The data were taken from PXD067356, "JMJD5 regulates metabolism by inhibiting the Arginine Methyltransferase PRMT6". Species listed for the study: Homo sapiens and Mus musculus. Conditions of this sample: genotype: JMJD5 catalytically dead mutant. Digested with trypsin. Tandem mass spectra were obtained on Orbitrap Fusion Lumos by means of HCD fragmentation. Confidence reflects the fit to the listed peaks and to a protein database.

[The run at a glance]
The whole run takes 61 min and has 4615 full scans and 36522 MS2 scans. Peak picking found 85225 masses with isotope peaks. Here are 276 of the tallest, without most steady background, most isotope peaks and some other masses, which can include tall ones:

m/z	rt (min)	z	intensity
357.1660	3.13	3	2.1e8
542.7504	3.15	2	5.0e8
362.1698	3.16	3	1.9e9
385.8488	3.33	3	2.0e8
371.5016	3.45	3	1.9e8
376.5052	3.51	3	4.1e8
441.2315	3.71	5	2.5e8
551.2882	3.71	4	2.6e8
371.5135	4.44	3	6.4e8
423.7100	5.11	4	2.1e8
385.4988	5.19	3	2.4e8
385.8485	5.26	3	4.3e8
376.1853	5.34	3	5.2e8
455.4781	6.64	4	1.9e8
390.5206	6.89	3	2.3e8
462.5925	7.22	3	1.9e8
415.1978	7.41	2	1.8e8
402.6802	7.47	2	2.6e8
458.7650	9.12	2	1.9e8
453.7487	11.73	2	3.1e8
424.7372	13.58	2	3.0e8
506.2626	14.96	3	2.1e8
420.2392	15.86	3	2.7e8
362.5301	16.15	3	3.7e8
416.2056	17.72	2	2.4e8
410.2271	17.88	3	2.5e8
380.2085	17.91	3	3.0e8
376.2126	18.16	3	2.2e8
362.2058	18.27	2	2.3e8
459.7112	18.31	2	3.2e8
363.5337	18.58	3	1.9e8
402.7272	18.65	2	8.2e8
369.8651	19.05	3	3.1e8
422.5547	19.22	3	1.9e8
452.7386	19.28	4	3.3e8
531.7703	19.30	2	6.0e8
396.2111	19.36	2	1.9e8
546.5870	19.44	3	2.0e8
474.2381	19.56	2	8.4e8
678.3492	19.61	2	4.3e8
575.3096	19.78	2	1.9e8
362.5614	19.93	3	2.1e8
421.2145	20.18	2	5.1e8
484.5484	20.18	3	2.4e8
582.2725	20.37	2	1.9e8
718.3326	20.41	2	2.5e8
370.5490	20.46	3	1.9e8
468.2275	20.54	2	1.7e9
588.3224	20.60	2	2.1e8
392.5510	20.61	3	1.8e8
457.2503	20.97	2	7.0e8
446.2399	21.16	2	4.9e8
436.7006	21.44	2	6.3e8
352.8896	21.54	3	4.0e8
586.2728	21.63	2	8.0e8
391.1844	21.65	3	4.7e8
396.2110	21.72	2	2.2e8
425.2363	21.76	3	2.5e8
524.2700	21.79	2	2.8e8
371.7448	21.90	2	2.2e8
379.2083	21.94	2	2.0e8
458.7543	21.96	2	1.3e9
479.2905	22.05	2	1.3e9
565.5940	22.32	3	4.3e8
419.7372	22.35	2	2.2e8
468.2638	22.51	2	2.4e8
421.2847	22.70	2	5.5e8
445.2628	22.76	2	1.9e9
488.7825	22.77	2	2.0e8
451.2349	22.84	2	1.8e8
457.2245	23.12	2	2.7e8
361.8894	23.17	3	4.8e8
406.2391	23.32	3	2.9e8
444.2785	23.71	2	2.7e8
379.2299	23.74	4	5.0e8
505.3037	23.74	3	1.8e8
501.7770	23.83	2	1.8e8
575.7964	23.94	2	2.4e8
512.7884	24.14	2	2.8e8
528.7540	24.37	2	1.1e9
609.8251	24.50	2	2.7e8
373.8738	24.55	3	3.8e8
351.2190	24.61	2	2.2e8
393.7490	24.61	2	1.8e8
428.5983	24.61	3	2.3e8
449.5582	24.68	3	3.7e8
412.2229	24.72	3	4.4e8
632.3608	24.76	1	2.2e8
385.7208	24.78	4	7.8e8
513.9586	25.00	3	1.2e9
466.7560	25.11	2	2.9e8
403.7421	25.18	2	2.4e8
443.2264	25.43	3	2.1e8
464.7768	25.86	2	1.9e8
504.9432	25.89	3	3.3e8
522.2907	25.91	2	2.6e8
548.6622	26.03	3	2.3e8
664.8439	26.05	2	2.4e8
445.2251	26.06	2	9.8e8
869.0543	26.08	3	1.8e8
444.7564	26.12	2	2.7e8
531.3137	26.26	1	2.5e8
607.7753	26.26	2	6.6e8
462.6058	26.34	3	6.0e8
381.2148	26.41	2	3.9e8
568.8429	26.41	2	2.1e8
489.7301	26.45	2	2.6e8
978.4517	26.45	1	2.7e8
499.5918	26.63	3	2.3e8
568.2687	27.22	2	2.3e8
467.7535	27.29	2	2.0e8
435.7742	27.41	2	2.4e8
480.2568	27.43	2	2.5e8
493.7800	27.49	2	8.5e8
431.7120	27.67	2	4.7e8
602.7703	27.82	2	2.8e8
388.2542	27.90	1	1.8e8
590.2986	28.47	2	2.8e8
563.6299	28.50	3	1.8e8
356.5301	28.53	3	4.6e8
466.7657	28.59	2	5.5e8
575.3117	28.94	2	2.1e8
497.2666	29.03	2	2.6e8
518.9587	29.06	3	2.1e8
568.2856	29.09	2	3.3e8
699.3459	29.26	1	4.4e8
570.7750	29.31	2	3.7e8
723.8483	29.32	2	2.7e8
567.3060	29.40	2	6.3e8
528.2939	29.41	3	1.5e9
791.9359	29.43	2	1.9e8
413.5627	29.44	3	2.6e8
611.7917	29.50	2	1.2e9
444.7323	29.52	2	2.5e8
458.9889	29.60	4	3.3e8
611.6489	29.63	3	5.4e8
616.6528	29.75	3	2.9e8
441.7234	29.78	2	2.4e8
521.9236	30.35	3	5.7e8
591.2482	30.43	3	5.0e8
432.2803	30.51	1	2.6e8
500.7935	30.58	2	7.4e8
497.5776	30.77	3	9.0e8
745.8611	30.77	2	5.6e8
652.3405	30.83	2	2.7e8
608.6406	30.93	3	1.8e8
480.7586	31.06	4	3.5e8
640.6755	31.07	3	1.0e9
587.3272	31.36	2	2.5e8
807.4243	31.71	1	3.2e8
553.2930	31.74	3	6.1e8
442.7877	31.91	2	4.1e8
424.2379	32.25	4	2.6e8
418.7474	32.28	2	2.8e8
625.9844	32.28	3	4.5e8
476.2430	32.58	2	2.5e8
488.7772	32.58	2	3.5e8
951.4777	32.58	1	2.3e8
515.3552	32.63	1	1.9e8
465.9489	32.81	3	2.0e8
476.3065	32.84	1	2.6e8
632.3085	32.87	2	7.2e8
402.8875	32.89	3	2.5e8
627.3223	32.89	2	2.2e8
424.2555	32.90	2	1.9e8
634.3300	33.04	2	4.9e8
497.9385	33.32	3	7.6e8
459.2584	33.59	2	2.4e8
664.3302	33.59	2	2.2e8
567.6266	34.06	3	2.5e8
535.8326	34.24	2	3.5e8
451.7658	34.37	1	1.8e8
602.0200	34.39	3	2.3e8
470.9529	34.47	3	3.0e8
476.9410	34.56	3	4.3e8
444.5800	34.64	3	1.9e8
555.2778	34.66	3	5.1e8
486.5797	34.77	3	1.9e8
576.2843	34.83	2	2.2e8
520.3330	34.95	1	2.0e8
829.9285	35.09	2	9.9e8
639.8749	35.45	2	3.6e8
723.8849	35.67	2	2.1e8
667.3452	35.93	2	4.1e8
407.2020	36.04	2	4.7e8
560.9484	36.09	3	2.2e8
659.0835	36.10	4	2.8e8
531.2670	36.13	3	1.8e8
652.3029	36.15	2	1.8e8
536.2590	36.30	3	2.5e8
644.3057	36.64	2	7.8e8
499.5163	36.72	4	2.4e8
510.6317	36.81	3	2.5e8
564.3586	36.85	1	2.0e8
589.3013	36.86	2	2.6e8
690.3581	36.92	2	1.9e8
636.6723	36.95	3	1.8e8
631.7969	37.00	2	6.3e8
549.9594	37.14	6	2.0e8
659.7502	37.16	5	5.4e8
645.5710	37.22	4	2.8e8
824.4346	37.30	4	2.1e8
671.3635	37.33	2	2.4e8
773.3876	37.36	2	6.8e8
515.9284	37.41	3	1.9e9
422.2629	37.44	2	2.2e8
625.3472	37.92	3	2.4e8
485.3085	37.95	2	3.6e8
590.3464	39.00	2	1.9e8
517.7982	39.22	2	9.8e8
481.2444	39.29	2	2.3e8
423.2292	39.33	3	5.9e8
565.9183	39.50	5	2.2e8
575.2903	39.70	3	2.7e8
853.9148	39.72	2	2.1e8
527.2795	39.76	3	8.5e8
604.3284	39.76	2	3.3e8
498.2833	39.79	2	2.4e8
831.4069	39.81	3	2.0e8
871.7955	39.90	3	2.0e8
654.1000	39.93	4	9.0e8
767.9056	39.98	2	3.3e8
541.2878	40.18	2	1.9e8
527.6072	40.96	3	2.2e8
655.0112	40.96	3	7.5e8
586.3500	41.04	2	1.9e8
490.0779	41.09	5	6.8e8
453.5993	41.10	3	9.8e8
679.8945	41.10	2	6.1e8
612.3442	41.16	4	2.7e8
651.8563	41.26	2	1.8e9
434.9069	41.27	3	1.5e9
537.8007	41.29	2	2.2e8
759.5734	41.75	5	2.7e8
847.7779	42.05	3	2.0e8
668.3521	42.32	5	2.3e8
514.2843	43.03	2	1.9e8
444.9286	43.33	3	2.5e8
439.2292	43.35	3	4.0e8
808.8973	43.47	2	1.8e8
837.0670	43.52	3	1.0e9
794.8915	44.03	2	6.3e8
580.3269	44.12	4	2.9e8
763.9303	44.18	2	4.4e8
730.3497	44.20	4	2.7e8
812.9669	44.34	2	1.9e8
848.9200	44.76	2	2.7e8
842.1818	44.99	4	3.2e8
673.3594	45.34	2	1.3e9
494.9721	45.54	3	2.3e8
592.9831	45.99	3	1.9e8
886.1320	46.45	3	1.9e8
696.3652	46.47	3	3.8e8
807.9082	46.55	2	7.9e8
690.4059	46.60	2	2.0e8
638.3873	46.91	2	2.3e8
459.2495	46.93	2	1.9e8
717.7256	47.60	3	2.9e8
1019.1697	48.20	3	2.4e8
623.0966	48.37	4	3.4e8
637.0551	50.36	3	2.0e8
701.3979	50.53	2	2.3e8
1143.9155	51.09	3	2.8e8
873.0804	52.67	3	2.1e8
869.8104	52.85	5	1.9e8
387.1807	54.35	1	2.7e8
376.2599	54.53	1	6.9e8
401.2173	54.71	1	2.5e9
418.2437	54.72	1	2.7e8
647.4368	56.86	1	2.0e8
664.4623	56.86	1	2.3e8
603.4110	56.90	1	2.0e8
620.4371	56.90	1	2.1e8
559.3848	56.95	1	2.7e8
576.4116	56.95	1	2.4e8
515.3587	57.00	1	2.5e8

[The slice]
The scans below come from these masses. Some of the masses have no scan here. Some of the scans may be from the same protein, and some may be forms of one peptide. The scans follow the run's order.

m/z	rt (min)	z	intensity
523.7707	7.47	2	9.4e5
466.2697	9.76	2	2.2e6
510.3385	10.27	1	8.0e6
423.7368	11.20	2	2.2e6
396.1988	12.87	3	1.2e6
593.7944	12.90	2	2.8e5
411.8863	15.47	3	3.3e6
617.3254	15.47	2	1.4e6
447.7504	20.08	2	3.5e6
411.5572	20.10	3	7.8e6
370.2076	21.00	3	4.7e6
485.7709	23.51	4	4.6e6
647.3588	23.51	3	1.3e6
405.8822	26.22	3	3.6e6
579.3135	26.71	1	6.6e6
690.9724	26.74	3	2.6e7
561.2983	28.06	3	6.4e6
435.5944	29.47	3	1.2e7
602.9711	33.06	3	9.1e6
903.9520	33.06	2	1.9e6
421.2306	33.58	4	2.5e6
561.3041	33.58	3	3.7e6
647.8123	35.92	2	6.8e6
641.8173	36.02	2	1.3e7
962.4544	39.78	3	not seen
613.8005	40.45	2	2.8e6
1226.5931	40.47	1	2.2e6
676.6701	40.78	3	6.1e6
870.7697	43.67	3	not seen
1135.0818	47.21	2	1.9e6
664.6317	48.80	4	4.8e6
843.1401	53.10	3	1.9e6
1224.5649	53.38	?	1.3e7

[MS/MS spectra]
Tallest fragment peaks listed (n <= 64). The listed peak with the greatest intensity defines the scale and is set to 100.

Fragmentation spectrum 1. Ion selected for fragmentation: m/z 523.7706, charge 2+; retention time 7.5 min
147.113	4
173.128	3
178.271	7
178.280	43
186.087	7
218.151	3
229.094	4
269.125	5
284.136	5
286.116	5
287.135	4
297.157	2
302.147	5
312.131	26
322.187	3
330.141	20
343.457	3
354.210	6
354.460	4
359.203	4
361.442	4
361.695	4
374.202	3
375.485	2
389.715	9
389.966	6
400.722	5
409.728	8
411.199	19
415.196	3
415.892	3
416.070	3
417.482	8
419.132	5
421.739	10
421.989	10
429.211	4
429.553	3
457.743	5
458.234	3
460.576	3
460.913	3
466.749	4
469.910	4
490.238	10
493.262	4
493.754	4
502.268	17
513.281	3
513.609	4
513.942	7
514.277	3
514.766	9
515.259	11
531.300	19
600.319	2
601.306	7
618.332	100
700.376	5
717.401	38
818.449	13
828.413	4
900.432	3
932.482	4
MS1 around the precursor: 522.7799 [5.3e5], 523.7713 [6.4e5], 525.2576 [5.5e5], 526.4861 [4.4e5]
Shortlist:
* (carb)-ANTVSGGRNK (prob. 0.90)
Source protein: Rap guanine nucleotide exchange factor 6 (RAPGEF6, Q8TEU7)
Matched peaks: y1 +K (147.113); y5 (531.300); y6 +S (618.332); y7 +V (717.401); y7^2 (359.203); y8 +T (818.449); y8^2 (409.728); y9^2 +N (466.749); b2 +(carb)-AN (229.094); b3 +T (330.141); b4 +V (429.211); b9 (900.432); y5-NH3 (514.277); y6-H2O (600.319); y6-NH3 (601.306); y7-NH3 (700.376); y8-H2O^2 (400.722); y9-H2O^2 (457.743); y9-NH3^2 (458.234); b3-H2O (312.131); b4-H2O (411.199); a3 (302.147); parent-H2O^2 (514.766); parent-NH3^2 (515.259)

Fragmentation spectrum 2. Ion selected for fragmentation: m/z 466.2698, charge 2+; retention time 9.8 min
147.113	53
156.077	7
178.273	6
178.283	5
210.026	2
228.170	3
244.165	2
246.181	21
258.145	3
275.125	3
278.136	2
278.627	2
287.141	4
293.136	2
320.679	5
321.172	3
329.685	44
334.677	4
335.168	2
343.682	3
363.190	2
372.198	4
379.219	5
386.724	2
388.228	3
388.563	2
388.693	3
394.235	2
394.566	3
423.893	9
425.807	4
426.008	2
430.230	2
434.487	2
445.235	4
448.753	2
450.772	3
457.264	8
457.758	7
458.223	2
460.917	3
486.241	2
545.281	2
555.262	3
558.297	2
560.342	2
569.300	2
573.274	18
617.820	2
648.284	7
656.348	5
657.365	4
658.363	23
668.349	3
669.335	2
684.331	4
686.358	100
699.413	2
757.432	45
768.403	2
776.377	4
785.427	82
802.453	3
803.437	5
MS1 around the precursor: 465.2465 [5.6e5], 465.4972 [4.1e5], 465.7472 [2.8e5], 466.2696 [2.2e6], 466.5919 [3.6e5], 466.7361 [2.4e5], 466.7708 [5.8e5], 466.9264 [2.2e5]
Shortlist:
* GSARNSLVK (prob. 0.99)
Source protein: Coilin (COIL, P38432)
Matched peaks: y1 +K (147.113); y2 +V (246.181); y5 +NSL (560.342); b4 (372.198); b5 +N (486.241); b6 +S (573.274); b6^2 (287.141); b7 +L (686.358); b7^2 (343.682); b8 +V (785.427); y2-H2O (228.170); y6-NH3 (699.413); b6-H2O (555.262); b6-H2O^2 (278.136); b6-NH3^2 (278.627); b7-H2O (668.349); b7-NH3 (669.335); b7-H2O^2 (334.677); b7-NH3^2 (335.168); b8-NH3 (768.403); a6 (545.281); a7 (658.363); a8 (757.432); parent-H2O^2 (457.264); parent-NH3^2 (457.758)

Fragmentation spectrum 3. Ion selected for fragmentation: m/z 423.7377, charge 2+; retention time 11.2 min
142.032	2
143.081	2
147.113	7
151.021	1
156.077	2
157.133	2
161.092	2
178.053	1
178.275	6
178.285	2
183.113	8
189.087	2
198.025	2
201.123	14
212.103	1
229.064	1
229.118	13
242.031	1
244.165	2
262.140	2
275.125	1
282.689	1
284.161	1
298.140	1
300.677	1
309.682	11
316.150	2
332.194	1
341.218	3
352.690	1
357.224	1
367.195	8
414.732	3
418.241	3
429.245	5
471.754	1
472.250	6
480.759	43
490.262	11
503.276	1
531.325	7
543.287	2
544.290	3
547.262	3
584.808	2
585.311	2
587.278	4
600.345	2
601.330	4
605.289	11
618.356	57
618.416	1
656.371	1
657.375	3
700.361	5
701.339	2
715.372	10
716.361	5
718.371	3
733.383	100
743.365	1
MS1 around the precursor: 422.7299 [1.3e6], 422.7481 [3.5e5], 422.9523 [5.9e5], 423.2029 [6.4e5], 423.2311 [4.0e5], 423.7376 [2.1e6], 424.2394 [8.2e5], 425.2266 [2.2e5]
Shortlist:
* IDSLRDK (prob. 0.99)
Source protein: Rap guanine nucleotide exchange factor 6 (RAPGEF6, Q8TEU7)
Matched peaks: y1 +K (147.113); y2 +D (262.140); y3 +R (418.241); y4 +L (531.325); y5 +S (618.356); y5^2 (309.682); y6 +D (733.383); y6^2 (367.195); b2 +ID (229.118); b3 +S (316.150); b6 +LRD (700.361); y5-H2O (600.345); y5-NH3 (601.330); y5-H2O^2 (300.677); y6-H2O (715.372); y6-NH3 (716.361); b3-H2O (298.140); a2 (201.123); parent-H2O^2 (414.732); int. SLR (357.224); int. DSLR (472.250)

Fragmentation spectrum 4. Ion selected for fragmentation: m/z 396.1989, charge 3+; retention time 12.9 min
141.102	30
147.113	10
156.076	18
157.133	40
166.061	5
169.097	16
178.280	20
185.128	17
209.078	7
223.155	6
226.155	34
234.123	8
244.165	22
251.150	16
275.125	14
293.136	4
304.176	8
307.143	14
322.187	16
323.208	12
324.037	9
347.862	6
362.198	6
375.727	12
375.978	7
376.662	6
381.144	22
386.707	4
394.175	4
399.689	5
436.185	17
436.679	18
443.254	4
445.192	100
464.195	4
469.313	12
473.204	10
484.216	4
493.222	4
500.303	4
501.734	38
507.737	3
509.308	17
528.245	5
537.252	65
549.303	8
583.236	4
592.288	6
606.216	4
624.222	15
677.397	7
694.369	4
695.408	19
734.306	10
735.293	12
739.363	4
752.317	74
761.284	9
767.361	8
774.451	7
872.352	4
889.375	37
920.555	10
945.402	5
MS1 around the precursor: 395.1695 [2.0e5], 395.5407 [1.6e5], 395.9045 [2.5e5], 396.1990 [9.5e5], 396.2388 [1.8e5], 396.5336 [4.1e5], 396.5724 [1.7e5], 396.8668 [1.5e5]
Shortlist:
* IALHC(cam)REC(cam)K (prob. 0.99)
Source protein: Rap guanine nucleotide exchange factor 6 (RAPGEF6, Q8TEU7) (or a close relative)
Matched peaks: y1 +K (147.113); y2 +C(cam) (307.143); y3 +E (436.185); y4 +R (592.288); y5 +C(cam) (752.317); y5^2 (376.662); y6 +H (889.375); y6^2 (445.192); y7^2 +L (501.734); y8^2 +A (537.252); b2 +IA (185.128); y5-H2O (734.306); y5-NH3 (735.293); y6-NH3 (872.352); y6-NH3^2 (436.679); y7-NH3^2 (493.222); y8-H2O^2 (528.245); a2 (157.133); int. LH-CO (223.155); int. LH (251.150); int. ALH (322.187); int. HC(cam)RE (583.236)

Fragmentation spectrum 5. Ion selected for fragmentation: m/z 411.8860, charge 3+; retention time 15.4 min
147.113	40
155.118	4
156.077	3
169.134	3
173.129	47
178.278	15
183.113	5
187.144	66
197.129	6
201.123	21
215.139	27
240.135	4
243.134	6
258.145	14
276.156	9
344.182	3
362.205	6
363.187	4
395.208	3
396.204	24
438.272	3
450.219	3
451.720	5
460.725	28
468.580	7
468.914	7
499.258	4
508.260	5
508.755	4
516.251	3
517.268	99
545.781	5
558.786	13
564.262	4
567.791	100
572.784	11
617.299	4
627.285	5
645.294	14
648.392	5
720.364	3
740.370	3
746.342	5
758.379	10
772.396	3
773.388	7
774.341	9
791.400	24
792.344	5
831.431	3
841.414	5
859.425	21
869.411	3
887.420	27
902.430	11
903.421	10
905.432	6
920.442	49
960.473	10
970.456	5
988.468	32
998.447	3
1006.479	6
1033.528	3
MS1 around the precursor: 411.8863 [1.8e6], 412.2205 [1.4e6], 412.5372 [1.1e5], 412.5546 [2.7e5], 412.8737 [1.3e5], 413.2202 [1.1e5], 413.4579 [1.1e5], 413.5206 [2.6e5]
Shortlist:
* VTLEARNSSEK (prob. 0.99)
Source protein: Coilin (COIL, P38432)
Matched peaks: y1 +K (147.113); y2 +E (276.156); y3 +S (363.187); y4 +S (450.219); y5 +N (564.262); y6 +R (720.364); y7 +A (791.400); y7^2 (396.204); y8 +E (920.442); y8^2 (460.725); y9 +L (1033.528); y9^2 (517.268); y10^2 +T (567.791); b2 +VT (201.123); y2-H2O (258.145); y7-H2O (773.388); y8-H2O (902.430); y8-NH3 (903.421); y8-H2O^2 (451.720); y9-H2O^2 (508.260); y9-NH3^2 (508.755); y10-H2O^2 (558.786); b2-H2O (183.113); a2 (173.129); int. TL-CO (187.144); int. TL-H2O (197.129); int. TL (215.139); int. LE (243.134); int. TLE (344.182)

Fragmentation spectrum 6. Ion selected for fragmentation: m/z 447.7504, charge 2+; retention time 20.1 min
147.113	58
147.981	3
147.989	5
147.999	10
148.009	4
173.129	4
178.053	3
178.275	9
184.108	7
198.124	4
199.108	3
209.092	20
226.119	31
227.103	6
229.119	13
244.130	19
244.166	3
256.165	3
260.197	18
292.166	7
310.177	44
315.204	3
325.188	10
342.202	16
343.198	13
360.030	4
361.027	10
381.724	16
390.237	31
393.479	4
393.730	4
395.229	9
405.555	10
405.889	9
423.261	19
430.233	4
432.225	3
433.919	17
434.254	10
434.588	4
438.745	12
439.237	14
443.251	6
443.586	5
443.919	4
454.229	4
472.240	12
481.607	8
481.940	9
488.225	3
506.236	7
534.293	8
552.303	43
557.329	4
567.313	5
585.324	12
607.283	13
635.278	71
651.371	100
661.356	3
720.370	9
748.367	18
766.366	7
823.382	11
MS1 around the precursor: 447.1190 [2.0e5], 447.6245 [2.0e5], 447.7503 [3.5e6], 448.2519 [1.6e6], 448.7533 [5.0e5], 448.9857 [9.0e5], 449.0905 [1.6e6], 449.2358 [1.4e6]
Shortlist:
* DKVEIYK (prob. 0.99)
Source protein: Exosome complex component CSL4 (EXOSC1, Q9Y3B2)
Matched peaks: y1 +K (147.113); y2 +Y (310.177); y3 +I (423.261); y4 +E (552.303); y5 +V (651.371); y6^2 +K (390.237); b2 +DK (244.130); b3 +V (343.198); b4 +E (472.240); b5 +I (585.324); y2-H2O (292.166); y4-H2O (534.293); y6-NH3^2 (381.724); b2-H2O (226.119); b2-NH3 (227.103); b3-H2O (325.188); b4-H2O (454.229); b5-H2O (567.313); a3 (315.204); a5 (557.329); parent-H2O^2 (438.745); parent-NH3^2 (439.237); int. VE (229.119); int. VEI (342.202)

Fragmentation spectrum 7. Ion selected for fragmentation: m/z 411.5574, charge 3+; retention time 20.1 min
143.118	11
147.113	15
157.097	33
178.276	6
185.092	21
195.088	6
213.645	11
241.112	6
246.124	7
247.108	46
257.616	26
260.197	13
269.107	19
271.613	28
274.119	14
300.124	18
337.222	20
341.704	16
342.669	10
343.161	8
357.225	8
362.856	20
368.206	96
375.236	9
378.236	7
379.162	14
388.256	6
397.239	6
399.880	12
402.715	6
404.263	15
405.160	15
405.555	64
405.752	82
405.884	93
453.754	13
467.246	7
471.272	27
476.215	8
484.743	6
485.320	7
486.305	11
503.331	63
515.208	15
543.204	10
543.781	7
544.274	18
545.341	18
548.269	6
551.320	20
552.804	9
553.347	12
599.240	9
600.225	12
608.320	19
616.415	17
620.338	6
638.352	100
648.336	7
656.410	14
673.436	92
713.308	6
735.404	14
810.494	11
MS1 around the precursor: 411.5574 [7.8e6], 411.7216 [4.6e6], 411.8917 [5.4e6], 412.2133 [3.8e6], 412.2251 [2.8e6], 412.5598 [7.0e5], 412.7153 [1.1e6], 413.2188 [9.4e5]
Shortlist:
* QYMHGIVRTK (prob. 0.99)
Source protein: Rap guanine nucleotide exchange factor 6 (RAPGEF6, Q8TEU7)
Matched peaks: y1 +K (147.113); y3 +RT (404.263); y4 +V (503.331); y5 +I (616.415); y6 +G (673.436); y6^2 (337.222); y7 +H (810.494); y7^2 (405.752); y8^2 +M (471.272); y9^2 +Y (552.804); b9^2 (543.781); y4-H2O (485.320); y4-NH3 (486.305); y6-NH3 (656.410); y7-NH3^2 (397.239); b2-H2O (274.119); b3-H2O (405.160); b4-NH3 (543.204); b4-H2O^2 (271.613); b5-H2O (599.240); b5-NH3 (600.225); b5-H2O^2 (300.124); b6-NH3 (713.308); b8-NH3^2 (484.743); parent-H2O^3 (405.555); parent-NH3^3 (405.884); int. HG (195.088); int. MH-CO (241.112); int. MH (269.107); int. VRT (357.225)
Likely co-fragmented peptide: SPSYQIK [z=2] - b2 (185.092); y2 (260.197); y3 (388.256); y4 (551.320); y5 (638.352); y6 (735.404)

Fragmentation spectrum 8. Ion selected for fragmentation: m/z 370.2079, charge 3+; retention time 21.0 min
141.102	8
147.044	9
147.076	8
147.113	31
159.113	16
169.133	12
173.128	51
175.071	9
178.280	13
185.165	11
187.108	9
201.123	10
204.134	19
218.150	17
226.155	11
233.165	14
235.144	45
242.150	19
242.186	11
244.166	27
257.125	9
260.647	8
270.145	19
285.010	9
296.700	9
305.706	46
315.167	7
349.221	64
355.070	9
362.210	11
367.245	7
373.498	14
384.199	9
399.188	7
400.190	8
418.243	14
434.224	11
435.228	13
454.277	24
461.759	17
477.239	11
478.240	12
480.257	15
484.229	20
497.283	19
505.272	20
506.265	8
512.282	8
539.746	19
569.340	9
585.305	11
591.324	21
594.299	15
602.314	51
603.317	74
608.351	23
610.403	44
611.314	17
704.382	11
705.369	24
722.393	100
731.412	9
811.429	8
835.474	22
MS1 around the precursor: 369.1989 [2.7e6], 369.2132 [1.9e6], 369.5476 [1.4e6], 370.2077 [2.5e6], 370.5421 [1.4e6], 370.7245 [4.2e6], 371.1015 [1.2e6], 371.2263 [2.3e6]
Shortlist:
* VSSINSRFAK (prob. 0.99)
Source protein: Exosome complex component CSL4 (EXOSC1, Q9Y3B2)
Matched peaks: y1 +K (147.113); y2 +A (218.150); y5 +SRF (608.351); y6 +N (722.393); y7 +I (835.474); y7^2 (418.243); y8^2 +S (461.759); y9^2 +S (505.272); b2 +VS (187.108); y2-NH3 (201.123); y5-NH3 (591.324); y6-H2O (704.382); y6-NH3 (705.369); a2 (159.113); int. SIN (315.167)

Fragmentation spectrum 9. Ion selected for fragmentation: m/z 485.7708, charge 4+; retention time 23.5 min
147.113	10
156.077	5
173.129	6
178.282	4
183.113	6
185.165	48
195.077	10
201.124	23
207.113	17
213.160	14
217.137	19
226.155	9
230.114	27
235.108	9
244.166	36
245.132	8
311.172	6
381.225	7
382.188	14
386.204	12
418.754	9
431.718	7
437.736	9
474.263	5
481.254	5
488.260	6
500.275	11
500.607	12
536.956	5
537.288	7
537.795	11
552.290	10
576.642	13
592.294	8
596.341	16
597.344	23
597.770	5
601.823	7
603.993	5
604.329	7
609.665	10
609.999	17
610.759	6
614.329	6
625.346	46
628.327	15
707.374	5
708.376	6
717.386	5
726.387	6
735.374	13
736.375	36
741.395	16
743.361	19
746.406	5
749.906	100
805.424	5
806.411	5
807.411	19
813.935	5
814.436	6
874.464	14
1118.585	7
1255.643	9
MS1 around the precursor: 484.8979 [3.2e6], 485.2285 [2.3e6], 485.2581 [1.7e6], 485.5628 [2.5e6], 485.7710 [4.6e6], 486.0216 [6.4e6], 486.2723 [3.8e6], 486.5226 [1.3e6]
Shortlist:
* IVTQPQRHNLQPFHPK (prob. 0.99)
Source protein: Rap guanine nucleotide exchange factor 6 (RAPGEF6, Q8TEU7)
Matched peaks: y1 +K (147.113); y2 +P (244.166); y3 +H (381.225); y5 +PF (625.346); y12^2 (749.906); y12^3 (500.275); y13^2 +Q (813.935); y14^3 +T (576.642); y15^3 +V (609.665); b2 +IV (213.160); b9^2 (537.795); y2-H2O (226.155); y6-NH3 (736.375); y12-NH3^2 (741.395); y13-NH3^2 (805.424); a2 (185.165); int. VT-CO (173.129); int. VT-H2O (183.113); int. VT (201.124); int. TQ (230.114); int. PFH (382.188); int. PQRHNL (746.406); y12^3+i (500.607); y15^3+i (609.999); y13^2+i (814.436)

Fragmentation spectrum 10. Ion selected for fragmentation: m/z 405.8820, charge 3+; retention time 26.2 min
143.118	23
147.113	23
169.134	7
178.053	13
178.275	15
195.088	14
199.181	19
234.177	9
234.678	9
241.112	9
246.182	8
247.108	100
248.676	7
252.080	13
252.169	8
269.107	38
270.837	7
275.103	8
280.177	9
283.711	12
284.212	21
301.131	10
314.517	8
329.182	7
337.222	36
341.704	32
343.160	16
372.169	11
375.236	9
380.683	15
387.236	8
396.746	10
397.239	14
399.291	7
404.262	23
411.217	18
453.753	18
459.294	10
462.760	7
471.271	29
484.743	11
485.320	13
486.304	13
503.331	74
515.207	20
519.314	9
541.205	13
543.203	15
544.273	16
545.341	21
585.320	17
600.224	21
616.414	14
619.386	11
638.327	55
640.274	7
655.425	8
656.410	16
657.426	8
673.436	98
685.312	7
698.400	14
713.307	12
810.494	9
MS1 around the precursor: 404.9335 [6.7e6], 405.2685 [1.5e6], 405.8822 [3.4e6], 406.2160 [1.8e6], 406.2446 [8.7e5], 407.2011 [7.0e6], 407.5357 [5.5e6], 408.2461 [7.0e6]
Relative to scan 7, the neutral mass is about 17.03 Da lighter. Shared peaks include scan 7's y1, y3, y4, y5, y6, y6^2, y7 and y8^2.
Shortlist:
* (pyro)-QYMHGIVRTK (prob. 0.99)
Source protein: Rap guanine nucleotide exchange factor 6 (RAPGEF6, Q8TEU7)
Matched peaks: y1 +K (147.113); y3 +RT (404.262); y4 +V (503.331); y4^2 (252.169); y5 +I (616.414); y6 +G (673.436); y6^2 (337.222); y7 +H (810.494); y7^3 (270.837); y8^2 +M (471.271); y8^3 (314.517); b2 +(pyro)-QY (275.103); b4 +MH (543.203); b5 +G (600.224); b6 +I (713.307); b8^2 +VR (484.743); y3-NH3 (387.236); y4-H2O (485.320); y4-NH3 (486.304); y6-H2O (655.425); y6-NH3 (656.410); y7-H2O^2 (396.746); y7-NH3^2 (397.239); y8-NH3^2 (462.760); a2 (247.108); a4 (515.207); a6 (685.312); int. HG (195.088); int. MH-CO (241.112); int. MH (269.107)

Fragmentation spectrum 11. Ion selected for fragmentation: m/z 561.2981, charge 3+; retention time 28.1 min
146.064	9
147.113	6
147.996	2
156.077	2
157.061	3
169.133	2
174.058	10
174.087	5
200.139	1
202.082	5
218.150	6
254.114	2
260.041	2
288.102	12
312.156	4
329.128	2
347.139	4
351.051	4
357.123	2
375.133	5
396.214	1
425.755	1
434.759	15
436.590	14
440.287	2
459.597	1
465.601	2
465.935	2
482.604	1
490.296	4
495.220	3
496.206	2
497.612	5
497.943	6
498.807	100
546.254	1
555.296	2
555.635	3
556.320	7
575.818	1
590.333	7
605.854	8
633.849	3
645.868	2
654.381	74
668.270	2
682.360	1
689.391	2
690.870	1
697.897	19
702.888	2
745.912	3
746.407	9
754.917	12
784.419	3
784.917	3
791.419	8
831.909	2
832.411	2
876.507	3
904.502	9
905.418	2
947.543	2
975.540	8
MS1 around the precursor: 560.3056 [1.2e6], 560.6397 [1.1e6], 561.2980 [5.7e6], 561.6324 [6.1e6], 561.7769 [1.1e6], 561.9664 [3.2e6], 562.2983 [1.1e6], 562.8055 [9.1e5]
Shortlist:
* (ac)-MNSPVDPGARQALRK (prob. 0.99)
Source protein: Rap guanine nucleotide exchange factor 6 (RAPGEF6, Q8TEU7)
Matched peaks: y1 +K (147.113); y9^2 (498.807); y10^2 +D (556.320); y11^2 +V (605.854); y12^2 +P (654.381); y12^3 (436.590); y13^2 +S (697.897); y13^3 (465.601); y14^2 +N (754.917); b1 +(ac)-M (174.058); b2 +N (288.102); b3 +S (375.133); y3-NH3^2 (200.139); y9-NH3^2 (490.296); y12-NH3^2 (645.868); y14-H2O^2 (745.912); y14-NH3^2 (746.407); b3-H2O (357.123); b6-H2O (668.270); a1 (146.064); a3 (347.139); parent-H2O^3 (555.296); int. NS-CO (174.087); int. NS (202.082); int. PVD (312.156); y13^3+i (465.935); parent-H2O^3+i (555.635)

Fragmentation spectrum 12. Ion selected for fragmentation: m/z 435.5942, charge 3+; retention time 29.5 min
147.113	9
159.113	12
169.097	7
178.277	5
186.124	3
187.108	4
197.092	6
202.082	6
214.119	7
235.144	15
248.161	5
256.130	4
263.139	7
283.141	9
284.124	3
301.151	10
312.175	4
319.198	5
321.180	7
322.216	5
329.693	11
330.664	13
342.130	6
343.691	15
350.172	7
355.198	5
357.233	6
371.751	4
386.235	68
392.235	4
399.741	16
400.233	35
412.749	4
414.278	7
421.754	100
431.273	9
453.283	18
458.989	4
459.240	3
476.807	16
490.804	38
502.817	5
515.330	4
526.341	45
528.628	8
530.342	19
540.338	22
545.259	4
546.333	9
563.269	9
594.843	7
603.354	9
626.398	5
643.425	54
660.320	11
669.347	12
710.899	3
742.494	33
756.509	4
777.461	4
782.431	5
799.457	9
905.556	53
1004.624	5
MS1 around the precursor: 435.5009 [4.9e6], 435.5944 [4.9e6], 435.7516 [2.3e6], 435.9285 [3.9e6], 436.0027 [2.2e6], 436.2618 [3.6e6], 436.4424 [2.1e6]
Shortlist:
* VNSVYVLVRQK (prob. 0.99)
Source protein: Fatty acyl-CoA reductase 1 (FAR1, Q8WVX9)
Matched peaks: y1 +K (147.113); y3 +RQ (431.273); y4 +V (530.342); y5 +L (643.425); y5^2 (322.216); y6 +V (742.494); y6^2 (371.751); y7 +Y (905.556); y7^2 (453.283); y8 +V (1004.624); y8^2 (502.817); y9^2 +S (546.333); y10^2 +N (603.354); b2 +VN (214.119); b3 +S (301.151); y5-NH3 (626.398); y10-NH3^2 (594.843); b2-NH3 (197.092); b3-H2O (283.141); b3-NH3 (284.124); a2 (186.124); int. SVY (350.172)

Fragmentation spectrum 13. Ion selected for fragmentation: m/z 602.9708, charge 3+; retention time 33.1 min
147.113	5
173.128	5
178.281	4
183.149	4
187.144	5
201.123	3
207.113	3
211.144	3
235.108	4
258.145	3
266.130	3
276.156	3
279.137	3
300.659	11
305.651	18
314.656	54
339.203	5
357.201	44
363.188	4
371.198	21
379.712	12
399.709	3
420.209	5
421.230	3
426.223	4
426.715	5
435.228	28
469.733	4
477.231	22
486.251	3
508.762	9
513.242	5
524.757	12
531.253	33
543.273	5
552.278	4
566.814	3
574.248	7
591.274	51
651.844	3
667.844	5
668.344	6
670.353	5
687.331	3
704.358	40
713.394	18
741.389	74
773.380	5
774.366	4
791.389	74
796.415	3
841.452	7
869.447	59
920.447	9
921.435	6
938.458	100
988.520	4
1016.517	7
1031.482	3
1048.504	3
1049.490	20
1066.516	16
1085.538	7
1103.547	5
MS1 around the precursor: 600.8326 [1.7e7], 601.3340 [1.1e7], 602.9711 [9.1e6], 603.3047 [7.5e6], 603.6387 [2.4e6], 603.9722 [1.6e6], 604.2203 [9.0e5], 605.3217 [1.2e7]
Shortlist:
* ASRESPLQFSLNGGSEK (prob. 0.99)
Source protein: Rap guanine nucleotide exchange factor 6 (RAPGEF6, Q8TEU7)
Matched peaks: y1 +K (147.113); y2 +E (276.156); y3 +S (363.188); y4 +G (420.209); y5 +G (477.231); y6 +N (591.274); y7 +L (704.358); y8 +S (791.389); y9 +F (938.458); y9^2 (469.733); y10 +Q (1066.516); b5 (531.253); b5^2 (266.130); b6^2 +P (314.656); b7 +L (741.389); b7^2 (371.198); b8 +Q (869.447); b8^2 (435.228); b9 +F (1016.517); b9^2 (508.762); b10 +S (1103.547); b10^2 (552.278); y2-H2O (258.145); y6-NH3 (574.248); y7-NH3 (687.331); y8-H2O (773.380); y8-NH3 (774.366); y9-H2O (920.447); y9-NH3 (921.435); y10-H2O (1048.504); y10-NH3 (1049.490); y10-H2O^2 (524.757); b5-H2O (513.242); b6-H2O^2 (305.651); b8-H2O^2 (426.223); b8-NH3^2 (426.715); b10-H2O (1085.538); b10-H2O^2 (543.273); a7 (713.394); a8 (841.452); a9 (988.520); int. SL-CO (173.128); int. PL-CO (183.149); int. SL (201.123); int. FS-CO (207.113); int. PL (211.144); int. FS (235.108); int. PLQ (339.203)

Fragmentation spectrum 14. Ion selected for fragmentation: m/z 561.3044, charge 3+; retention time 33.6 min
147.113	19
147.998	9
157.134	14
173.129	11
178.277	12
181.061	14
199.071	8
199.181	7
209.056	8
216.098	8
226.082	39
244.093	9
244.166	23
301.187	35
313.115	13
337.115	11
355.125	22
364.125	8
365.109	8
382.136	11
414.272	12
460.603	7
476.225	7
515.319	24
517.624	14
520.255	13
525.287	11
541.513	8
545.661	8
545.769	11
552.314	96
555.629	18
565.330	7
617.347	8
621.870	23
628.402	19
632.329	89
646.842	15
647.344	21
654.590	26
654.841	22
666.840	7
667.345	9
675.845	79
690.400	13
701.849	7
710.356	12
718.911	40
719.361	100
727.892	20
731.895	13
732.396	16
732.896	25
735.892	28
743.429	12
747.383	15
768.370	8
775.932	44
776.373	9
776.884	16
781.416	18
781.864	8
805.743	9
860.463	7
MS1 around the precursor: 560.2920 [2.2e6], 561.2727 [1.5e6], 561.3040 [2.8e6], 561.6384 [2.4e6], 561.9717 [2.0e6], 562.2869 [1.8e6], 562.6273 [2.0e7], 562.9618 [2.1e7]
Shortlist:
* MNGHLRLLNIAC(cam)AAK (prob. 0.99)
Source protein: Rap guanine nucleotide exchange factor 6 (RAPGEF6, Q8TEU7)
Matched peaks: y1 +K (147.113); y5 (520.255); y7 +NI (747.383); y8 +L (860.463); y10^2 +RL (565.330); y11^2 +L (621.870); y12^2 +H (690.400); y12^3 (460.603); y13^2 +G (718.911); y14^2 +N (775.932); y14^3 (517.624); b9^2 (525.287); b11^2 +IA (617.347); parent-NH3^3 (555.629)
Likely co-fragmented peptide: ENSSC(cam)GRFDITIGPK [z=3] - b2 (244.093); y2 (244.166); y3 (301.187); y4 (414.272); y5 (515.319); y6 (628.402); y7 (743.429)

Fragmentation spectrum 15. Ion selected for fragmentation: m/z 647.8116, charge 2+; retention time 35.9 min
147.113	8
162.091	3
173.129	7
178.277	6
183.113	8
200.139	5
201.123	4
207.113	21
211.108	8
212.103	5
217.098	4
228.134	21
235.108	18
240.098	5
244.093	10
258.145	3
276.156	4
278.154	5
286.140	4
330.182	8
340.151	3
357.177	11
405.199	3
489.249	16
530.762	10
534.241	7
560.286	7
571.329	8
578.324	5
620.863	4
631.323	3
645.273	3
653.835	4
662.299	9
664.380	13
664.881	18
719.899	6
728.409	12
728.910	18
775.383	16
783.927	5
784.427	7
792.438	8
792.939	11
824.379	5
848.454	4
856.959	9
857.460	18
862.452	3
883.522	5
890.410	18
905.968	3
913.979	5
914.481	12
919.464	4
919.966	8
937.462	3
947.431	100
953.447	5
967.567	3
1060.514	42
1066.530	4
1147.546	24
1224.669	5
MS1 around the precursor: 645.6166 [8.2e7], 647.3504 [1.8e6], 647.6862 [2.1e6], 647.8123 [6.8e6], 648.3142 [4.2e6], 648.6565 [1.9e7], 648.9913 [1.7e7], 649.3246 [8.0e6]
Shortlist:
* FSIGDLQEEEK (prob. 0.99)
Source protein: MAP3K12-binding inhibitory protein 1 (MBIP, Q9NS73)
Matched peaks: y1 +K (147.113); y2 +E (276.156); y3 +E (405.199); y4 +E (534.241); y5 +Q (662.299); y6 +L (775.383); y8 +GD (947.431); y9 +I (1060.514); y9^2 (530.762); y10 +S (1147.546); b2 +FS (235.108); y2-H2O (258.145); y5-NH3 (645.273); b2-H2O (217.098); b3-H2O (330.182); a2 (207.113); int. SI-CO (173.129); int. SI-H2O (183.113); int. SI (201.123); int. IGD (286.140)
Likely co-fragmented peptide: LNEQQSVLQRIAAPNMK [z=3] - b2 (228.134); y2 (278.154); b3 (357.177); y4 (489.249); y5 (560.286); y6 (631.323)

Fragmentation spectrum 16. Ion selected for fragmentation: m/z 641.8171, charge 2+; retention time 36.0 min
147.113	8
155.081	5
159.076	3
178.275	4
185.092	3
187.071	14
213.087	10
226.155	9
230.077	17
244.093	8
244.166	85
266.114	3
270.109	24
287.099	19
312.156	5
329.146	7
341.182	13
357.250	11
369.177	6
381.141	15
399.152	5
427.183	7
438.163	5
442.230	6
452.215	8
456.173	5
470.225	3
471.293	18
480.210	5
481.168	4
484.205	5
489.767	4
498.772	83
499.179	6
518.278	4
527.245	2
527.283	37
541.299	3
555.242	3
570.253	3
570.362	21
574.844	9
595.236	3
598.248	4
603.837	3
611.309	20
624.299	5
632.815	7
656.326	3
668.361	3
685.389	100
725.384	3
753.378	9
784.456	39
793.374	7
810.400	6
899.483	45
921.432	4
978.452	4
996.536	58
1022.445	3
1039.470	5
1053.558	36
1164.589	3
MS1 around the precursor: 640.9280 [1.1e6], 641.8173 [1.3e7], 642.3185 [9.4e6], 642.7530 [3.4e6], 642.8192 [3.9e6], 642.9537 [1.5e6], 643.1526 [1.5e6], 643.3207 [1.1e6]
Shortlist: not identified

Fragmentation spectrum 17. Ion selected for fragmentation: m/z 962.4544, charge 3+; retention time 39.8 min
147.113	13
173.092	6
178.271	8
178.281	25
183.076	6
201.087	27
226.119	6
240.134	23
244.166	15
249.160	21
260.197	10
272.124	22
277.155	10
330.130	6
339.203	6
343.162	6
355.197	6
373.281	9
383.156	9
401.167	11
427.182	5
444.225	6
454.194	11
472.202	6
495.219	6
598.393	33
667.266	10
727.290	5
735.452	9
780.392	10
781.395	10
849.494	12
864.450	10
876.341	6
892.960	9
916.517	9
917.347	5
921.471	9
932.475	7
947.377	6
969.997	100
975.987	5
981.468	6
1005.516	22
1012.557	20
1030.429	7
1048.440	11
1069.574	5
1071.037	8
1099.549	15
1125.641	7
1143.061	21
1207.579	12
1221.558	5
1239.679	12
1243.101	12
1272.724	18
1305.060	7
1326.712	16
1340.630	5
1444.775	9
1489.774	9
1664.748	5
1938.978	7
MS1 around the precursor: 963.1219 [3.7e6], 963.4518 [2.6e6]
Shortlist:
* EAAEAESGMAPGGPGEGDGSLVNASRDLLK (prob. 0.99)
Source protein: Isoform 2 of ATP-dependent RNA helicase DHX30 (DHX30, Q7L2E3-2)
Matched peaks: y1 +K (147.113); y2 +L (260.197); y3 +L (373.281); y8 (916.517); y12 (1272.724); y14 +GD (1444.775); y17^2 +PGE (864.450); y18^2 +G (892.960); y19^2 +G (921.471); y20 +P (1938.978); y20^2 (969.997); y21^2 +A (1005.516); y22^2 +M (1071.037); y23^2 +G (1099.549); y24^2 +S (1143.061); y25^2 +E (1207.579); y26^2 +A (1243.101); b2 +EA (201.087); b3 +A (272.124); b4 +E (401.167); b5 +A (472.202); b9 (876.341); b10 +A (947.377); b2-H2O (183.076); b4-H2O (383.156); b5-H2O (454.194); b8-H2O (727.290); a2 (173.092); int. APG (226.119); int. EAE (330.130); int. AAEA (343.162); int. PGGPGE (495.219)

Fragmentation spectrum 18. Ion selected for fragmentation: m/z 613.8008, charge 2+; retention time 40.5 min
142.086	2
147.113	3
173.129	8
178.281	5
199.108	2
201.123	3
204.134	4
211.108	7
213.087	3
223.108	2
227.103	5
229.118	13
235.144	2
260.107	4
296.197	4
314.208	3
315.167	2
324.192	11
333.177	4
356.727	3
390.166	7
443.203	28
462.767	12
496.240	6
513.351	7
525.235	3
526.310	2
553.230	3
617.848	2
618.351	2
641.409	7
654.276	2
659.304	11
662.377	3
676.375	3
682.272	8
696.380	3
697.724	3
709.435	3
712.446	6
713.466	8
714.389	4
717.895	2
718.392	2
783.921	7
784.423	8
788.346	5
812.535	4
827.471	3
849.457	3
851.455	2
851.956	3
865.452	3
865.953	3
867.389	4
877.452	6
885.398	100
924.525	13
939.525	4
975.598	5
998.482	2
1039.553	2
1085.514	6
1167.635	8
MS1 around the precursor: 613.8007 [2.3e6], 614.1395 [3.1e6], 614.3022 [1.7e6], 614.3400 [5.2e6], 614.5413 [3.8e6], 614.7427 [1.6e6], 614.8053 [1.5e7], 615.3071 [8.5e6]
Shortlist:
* (ac)-VSIPEYYEGK (prob. 0.99)
Source protein: Fatty acyl-CoA reductase 1 (FAR1, Q8WVX9)
Matched peaks: y1 +K (147.113); y2 +G (204.134); y3 +E (333.177); y4 +Y (496.240); y5 +Y (659.304); y6 +E (788.346); y7 +P (885.398); y7^2 (443.203); y8 +I (998.482); y9 +S (1085.514); b1 +(ac)-V (142.086); b2 +S (229.118); y3-H2O (315.167); y7-H2O (867.389); b2-H2O (211.108); b3-H2O (324.192); a2 (201.123); a3 (314.208); int. PE-CO (199.108); int. PE (227.103); int. PEY (390.166); int. PEYY (553.230); int. PEYYE (682.272)

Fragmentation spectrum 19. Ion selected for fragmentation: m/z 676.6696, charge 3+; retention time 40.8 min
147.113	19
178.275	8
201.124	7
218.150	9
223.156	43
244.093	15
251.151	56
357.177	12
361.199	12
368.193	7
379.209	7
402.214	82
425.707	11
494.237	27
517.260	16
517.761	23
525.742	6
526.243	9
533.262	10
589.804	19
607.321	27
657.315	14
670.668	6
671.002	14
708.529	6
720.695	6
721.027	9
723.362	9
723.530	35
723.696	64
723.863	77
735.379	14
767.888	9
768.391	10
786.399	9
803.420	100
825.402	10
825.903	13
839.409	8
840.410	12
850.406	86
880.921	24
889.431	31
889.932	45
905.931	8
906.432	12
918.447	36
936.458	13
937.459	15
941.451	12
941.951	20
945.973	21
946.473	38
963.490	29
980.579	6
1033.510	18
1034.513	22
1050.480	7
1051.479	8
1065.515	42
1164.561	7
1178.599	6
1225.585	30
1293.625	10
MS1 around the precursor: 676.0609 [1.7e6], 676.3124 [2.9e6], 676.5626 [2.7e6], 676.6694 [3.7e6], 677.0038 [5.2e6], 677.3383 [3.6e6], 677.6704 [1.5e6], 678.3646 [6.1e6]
Shortlist:
* HLQDLQDIFDPSRNMAK (prob. 0.50)
* HLQDLQDLFDPSRNMAK (prob. 0.50)
Source protein: Rap guanine nucleotide exchange factor 6 (RAPGEF6, Q8TEU7)
Matched peaks (top candidate): y1 +K (147.113); y2 +A (218.150); y7 (803.420); y7^2 (402.214); y8 +D (918.447); y9 +F (1065.515); y9^2 (533.262); y10 +I (1178.599); y10^2 (589.804); y11 +D (1293.625); y13^2 +LQ (767.888); y14^2 +D (825.402); y15^2 +Q (889.431); y16^2 +L (945.973); b2 +HL (251.151); b3 +Q (379.209); b4 +D (494.237); b5 +L (607.321); b6 +Q (735.379); b6^2 (368.193); b7 +D (850.406); b7^2 (425.707); b8 +I (963.490); b10 +FD (1225.585); b14^2 (840.410); b15^2 +M (905.931); b16^2 +A (941.451); y2-NH3 (201.124); y7-NH3 (786.399); y15-NH3^2 (880.921); y16-NH3^2 (937.459); b3-H2O (361.199); a2 (223.156); parent-H2O^3 (670.668); parent-NH3^3 (671.002); int. QD (244.093); int. LQD (357.177); int. PSRNMA (657.315); y13^2+i (768.391); y14^2+i (825.903); y15^2+i (889.932); b15^2+i (906.432); b16^2+i (941.951); y16^2+i (946.473)
Likely co-fragmented peptide: IGDWQHAQNIMDQMPPYYAASHK [z=4] - y7 (839.409); y8 (936.458); y9 (1033.510); b9 (1050.480)

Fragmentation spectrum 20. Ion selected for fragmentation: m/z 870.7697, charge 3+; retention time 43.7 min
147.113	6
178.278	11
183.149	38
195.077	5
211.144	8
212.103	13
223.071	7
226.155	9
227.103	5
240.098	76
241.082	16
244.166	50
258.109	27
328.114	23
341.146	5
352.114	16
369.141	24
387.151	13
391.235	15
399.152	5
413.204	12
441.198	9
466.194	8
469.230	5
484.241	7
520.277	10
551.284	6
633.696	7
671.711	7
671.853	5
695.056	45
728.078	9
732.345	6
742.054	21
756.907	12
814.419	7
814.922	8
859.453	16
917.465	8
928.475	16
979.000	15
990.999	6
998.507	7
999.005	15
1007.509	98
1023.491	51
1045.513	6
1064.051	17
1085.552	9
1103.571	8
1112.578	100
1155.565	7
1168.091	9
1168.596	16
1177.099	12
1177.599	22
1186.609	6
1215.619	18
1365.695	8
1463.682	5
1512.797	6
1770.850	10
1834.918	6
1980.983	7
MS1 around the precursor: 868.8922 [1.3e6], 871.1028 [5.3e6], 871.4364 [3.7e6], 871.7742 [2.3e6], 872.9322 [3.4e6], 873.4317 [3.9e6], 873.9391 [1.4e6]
Shortlist:
* EQEPIGTDLDAVRTPEPLEEFPK (prob. 0.99)
Source protein: Myb-related protein B (MYBL2, P10244)
Matched peaks: y1 +K (147.113); y2 +P (244.166); y3 +F (391.235); y4 +E (520.277); y7 +PLE (859.453); y9 +PE (1085.552); y10 +T (1186.609); y11^2 +R (671.853); y13 +AV (1512.797); y13^2 (756.907); y14^2 +D (814.419); y16^2 +DL (928.475); y17^2 +T (979.000); y18^2 +G (1007.509); y19^2 +I (1064.051); y20^2 +P (1112.578); y20^3 (742.054); y21^2 +E (1177.099); b2 +EQ (258.109); b3 +E (387.151); y2-H2O (226.155); y10-H2O (1168.596); y18-H2O^2 (998.507); y18-NH3^2 (999.005); y20-H2O^2 (1103.571); y21-H2O^2 (1168.091); b2-H2O (240.098); b2-NH3 (241.082); b3-H2O (369.141); b4-H2O (466.194); int. PI-CO (183.149); int. PI (211.144); int. EP (227.103); int. EPLE (469.230); int. PIGTD (484.241); y14^2+i (814.922); y21^2+i (1177.599)

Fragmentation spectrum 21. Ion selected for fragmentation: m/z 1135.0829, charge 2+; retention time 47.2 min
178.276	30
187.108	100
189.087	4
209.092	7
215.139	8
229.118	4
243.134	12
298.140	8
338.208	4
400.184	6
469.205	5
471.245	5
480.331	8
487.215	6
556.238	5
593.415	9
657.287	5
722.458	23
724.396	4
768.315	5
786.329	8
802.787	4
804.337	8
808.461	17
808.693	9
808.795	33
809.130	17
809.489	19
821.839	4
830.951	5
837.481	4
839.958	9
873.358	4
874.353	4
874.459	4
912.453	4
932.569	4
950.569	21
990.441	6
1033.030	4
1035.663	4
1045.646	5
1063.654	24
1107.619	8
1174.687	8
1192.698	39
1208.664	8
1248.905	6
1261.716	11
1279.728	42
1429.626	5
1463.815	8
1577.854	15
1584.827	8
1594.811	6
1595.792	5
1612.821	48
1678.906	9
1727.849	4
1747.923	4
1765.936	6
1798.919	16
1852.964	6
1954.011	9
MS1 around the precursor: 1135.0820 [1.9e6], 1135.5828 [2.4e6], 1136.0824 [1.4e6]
Shortlist:
* ELIDPRLIIESPSNTSSTEPA (prob. 0.99)
Source protein: Coilin (COIL, P38432)
Matched peaks: y2 +PA (187.108); y10 (990.441); y17 (1798.919); b2 +EL (243.134); b4 +ID (471.245); b6 +PR (724.396); b7 +L (837.481); b8 +I (950.569); b9 +I (1063.654); b10 +E (1192.698); b11 +S (1279.728); b13 +PS (1463.815); b14 +N (1577.854); b15 +T (1678.906); b15^2 (839.958); b16 +S (1765.936); b17 +S (1852.964); b18 +T (1954.011); y3-H2O (298.140); b3-H2O (338.208); b9-H2O (1045.646); b10-H2O (1174.687); b11-H2O (1261.716); b15-H2O^2 (830.951); b16-H2O (1747.923); b16-H2O^2 (874.459); b19-H2O^2 (1033.030); a2 (215.139); a7 (809.489); a9 (1035.663); int. TS (189.087); int. ID (229.118); int. PSNT (400.184); int. PRLI (480.331); int. PSNTS (487.215); int. PRLII (593.415); int. PRLIIE (722.458)

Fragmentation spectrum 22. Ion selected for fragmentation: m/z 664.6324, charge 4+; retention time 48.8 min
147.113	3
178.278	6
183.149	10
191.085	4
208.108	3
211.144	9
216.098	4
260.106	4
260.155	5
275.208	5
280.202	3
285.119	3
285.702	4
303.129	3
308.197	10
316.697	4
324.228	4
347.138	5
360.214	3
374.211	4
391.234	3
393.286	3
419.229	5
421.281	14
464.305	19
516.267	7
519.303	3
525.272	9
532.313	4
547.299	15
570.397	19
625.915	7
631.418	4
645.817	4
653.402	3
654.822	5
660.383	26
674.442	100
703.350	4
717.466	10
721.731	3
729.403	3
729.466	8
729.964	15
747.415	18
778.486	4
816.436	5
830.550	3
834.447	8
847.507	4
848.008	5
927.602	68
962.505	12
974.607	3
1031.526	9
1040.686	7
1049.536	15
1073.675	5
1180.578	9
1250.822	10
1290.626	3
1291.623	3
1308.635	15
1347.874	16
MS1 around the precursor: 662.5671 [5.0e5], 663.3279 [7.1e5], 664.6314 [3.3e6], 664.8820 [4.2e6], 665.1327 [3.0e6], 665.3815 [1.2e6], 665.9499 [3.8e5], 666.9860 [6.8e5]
Shortlist:
* YRNILSSQSMQPPIIPLFPVVKK (prob. 0.99)
Source protein: Rap guanine nucleotide exchange factor 6 (RAPGEF6, Q8TEU7)
Matched peaks: y1 +K (147.113); y2 +K (275.208); y5 +PVV (570.397); y5^2 (285.702); y6 +F (717.466); y7 +L (830.550); y8 +P (927.602); y8^2 (464.305); y9 +I (1040.686); y11 +PI (1250.822); y11^2 (625.915); y12 +P (1347.874); y12^2 (674.442); y15^2 +SMQ (847.507); b4 (547.299); b5 +L (660.383); b6 +S (747.415); b6^2 (374.211); b7 +S (834.447); b8 +Q (962.505); b9 +S (1049.536); b9^2 (525.272); b10 +M (1180.578); b11 +Q (1308.635); b11^2 (654.822); b12^2 +P (703.350); y13-NH3^2 (729.964); b6-H2O (729.403); b7-H2O (816.436); b9-H2O (1031.526); b9-H2O^2 (516.267); b11-H2O (1290.626); b11-H2O^2 (645.817); a4 (519.303); int. PI-CO (183.149); int. PI (211.144); int. SQ (216.098); int. MQ (260.106); int. SSQ-H2O (285.119); int. SSQ (303.129); int. PPI (308.197); int. PII (324.228); int. QSM (347.138); int. PPII (421.281); int. PPIIPL (631.418); int. PLFPVV (653.402); y15^2+i (848.008); b11-H2O+i (1291.623)

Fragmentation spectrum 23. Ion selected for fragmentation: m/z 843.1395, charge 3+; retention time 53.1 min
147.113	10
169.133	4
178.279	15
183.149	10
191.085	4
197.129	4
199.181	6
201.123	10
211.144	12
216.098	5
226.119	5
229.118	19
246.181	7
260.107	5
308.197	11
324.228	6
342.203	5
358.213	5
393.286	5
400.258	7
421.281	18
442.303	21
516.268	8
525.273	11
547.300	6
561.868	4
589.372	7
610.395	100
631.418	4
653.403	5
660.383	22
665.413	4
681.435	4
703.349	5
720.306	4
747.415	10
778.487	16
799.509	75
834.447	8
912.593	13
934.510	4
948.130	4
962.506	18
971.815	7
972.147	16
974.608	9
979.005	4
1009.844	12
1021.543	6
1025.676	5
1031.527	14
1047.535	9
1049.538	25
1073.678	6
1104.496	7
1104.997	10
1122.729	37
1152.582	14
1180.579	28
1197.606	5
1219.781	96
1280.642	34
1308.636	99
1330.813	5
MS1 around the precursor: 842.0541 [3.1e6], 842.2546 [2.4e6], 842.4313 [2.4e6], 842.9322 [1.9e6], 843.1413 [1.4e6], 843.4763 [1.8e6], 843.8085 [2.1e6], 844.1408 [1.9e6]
Against scan 22, this peptide measures about 128.10 Da lighter. Recurring here: that scan's b7, b8, b9, b9^2, b10, b11, b12^2 and y1. Shifted by that mass, divided by the ion's charge: scan 22's y5 to 442.303 (y4 here), y6 to 589.372 (y5 here), y8 to 799.509 (y7 here), y8^2 to 400.258 (y7^2 here), y9 to 912.593 (y8 here).
Shortlist:
* YRNILSSQSMQPPIIPLFPVVK (prob. 0.99)
Source protein: Rap guanine nucleotide exchange factor 6 (RAPGEF6, Q8TEU7)
Matched peaks: y1 +K (147.113); y2 +V (246.181); y4 +PV (442.303); y5 +F (589.372); y7 +PL (799.509); y7^2 (400.258); y8 +I (912.593); y9 +I (1025.676); y10 +P (1122.729); y10^2 (561.868); y11 +P (1219.781); y11^2 (610.395); b4 (547.300); b5 +L (660.383); b6 +S (747.415); b7 +S (834.447); b8 +Q (962.506); b9 +S (1049.538); b9^2 (525.273); b10 +M (1180.579); b11 +Q (1308.636); b12^2 +P (703.349); y12-NH3 (1330.813); b9-H2O (1031.527); b9-H2O^2 (516.268); a8 (934.510); a9 (1021.543); a10 (1152.582); a11 (1280.642); int. PV-CO (169.133); int. PI-CO (183.149); int. PV (197.129); int. LS (201.123); int. PI (211.144); int. SQ (216.098); int. QP (226.119); int. MQ (260.107); int. PPI (308.197); int. PII (324.228); int. PLF (358.213); int. PPII (421.281); int. PPIIPL (631.418); int. PLFPVV (653.403); int. PIIPLF (681.435)

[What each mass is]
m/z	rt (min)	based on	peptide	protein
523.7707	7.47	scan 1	(carb)-ANTVSGGRNK	RAPGEF6
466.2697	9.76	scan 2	GSARNSLVK	COIL
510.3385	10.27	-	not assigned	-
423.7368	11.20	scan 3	IDSLRDK	RAPGEF6
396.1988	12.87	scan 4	IALHC(cam)REC(cam)K	RAPGEF6 (or a close relative)
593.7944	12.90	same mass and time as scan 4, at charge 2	IALHC(cam)REC(cam)K	RAPGEF6 (or a close relative)
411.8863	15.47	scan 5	VTLEARNSSEK	COIL
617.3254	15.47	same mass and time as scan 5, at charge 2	VTLEARNSSEK	COIL
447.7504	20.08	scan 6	DKVEIYK	EXOSC1
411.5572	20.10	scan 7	QYMHGIVRTK	RAPGEF6
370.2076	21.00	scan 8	VSSINSRFAK	EXOSC1
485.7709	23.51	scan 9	IVTQPQRHNLQPFHPK	RAPGEF6
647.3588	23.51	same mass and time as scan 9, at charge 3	IVTQPQRHNLQPFHPK	RAPGEF6
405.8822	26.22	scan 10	(pyro)-QYMHGIVRTK	RAPGEF6
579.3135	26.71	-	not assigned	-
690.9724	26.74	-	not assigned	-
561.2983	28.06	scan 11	(ac)-MNSPVDPGARQALRK	RAPGEF6
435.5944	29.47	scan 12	VNSVYVLVRQK	FAR1
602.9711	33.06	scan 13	ASRESPLQFSLNGGSEK	RAPGEF6
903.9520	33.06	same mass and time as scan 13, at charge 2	ASRESPLQFSLNGGSEK	RAPGEF6
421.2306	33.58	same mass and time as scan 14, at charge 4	MNGHLRLLNIAC(cam)AAK	RAPGEF6
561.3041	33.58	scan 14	MNGHLRLLNIAC(cam)AAK	RAPGEF6
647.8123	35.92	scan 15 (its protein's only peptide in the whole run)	FSIGDLQEEEK	MBIP (rests on one peptide)
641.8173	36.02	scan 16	not assigned	-
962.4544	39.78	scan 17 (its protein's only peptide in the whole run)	EAAEAESGMAPGGPGEGDGSLVNASRDLLK	DHX30 (rests on one peptide)
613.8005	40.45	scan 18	(ac)-VSIPEYYEGK	FAR1
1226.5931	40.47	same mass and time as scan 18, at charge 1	(ac)-VSIPEYYEGK	FAR1
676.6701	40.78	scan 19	HLQDLQDIFDPSRNMAK (I or L uncertain)	RAPGEF6
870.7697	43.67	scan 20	EQEPIGTDLDAVRTPEPLEEFPK	MYBL2
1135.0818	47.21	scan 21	ELIDPRLIIESPSNTSSTEPA	COIL
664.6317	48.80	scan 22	YRNILSSQSMQPPIIPLFPVVKK	RAPGEF6
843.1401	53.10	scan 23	YRNILSSQSMQPPIIPLFPVVK	RAPGEF6
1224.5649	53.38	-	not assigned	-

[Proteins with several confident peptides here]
- Scans 1, 3, 4, 7, 9, 10, 11, 13, 14, 19, 22 and 23: 11 peptides of Rap guanine nucleotide exchange factor 6 (RAPGEF6, Q8TEU7). These scans cover residues 1-15, 353-362, 467-473, 511-525, 536-552, 666-675, 937-945, 979-1018 and 1566-1581 of its 1601 residues. 1 of the peptides could also come from a close relative.
- Scans 2, 5 and 21: 3 peptides of Coilin (COIL, P38432). These scans cover residues 221-229, 264-274 and 556-576 of its 576 residues.
- Scans 6 and 8: 2 peptides of Exosome complex component CSL4 (EXOSC1, Q9Y3B2). These scans cover residues 75-84 and 114-120 of its 195 residues.
- Scans 12 and 18: 2 peptides of Fatty acyl-CoA reductase 1 (FAR1, Q8WVX9). These scans cover residues 2-11 and 37-47 of its 515 residues.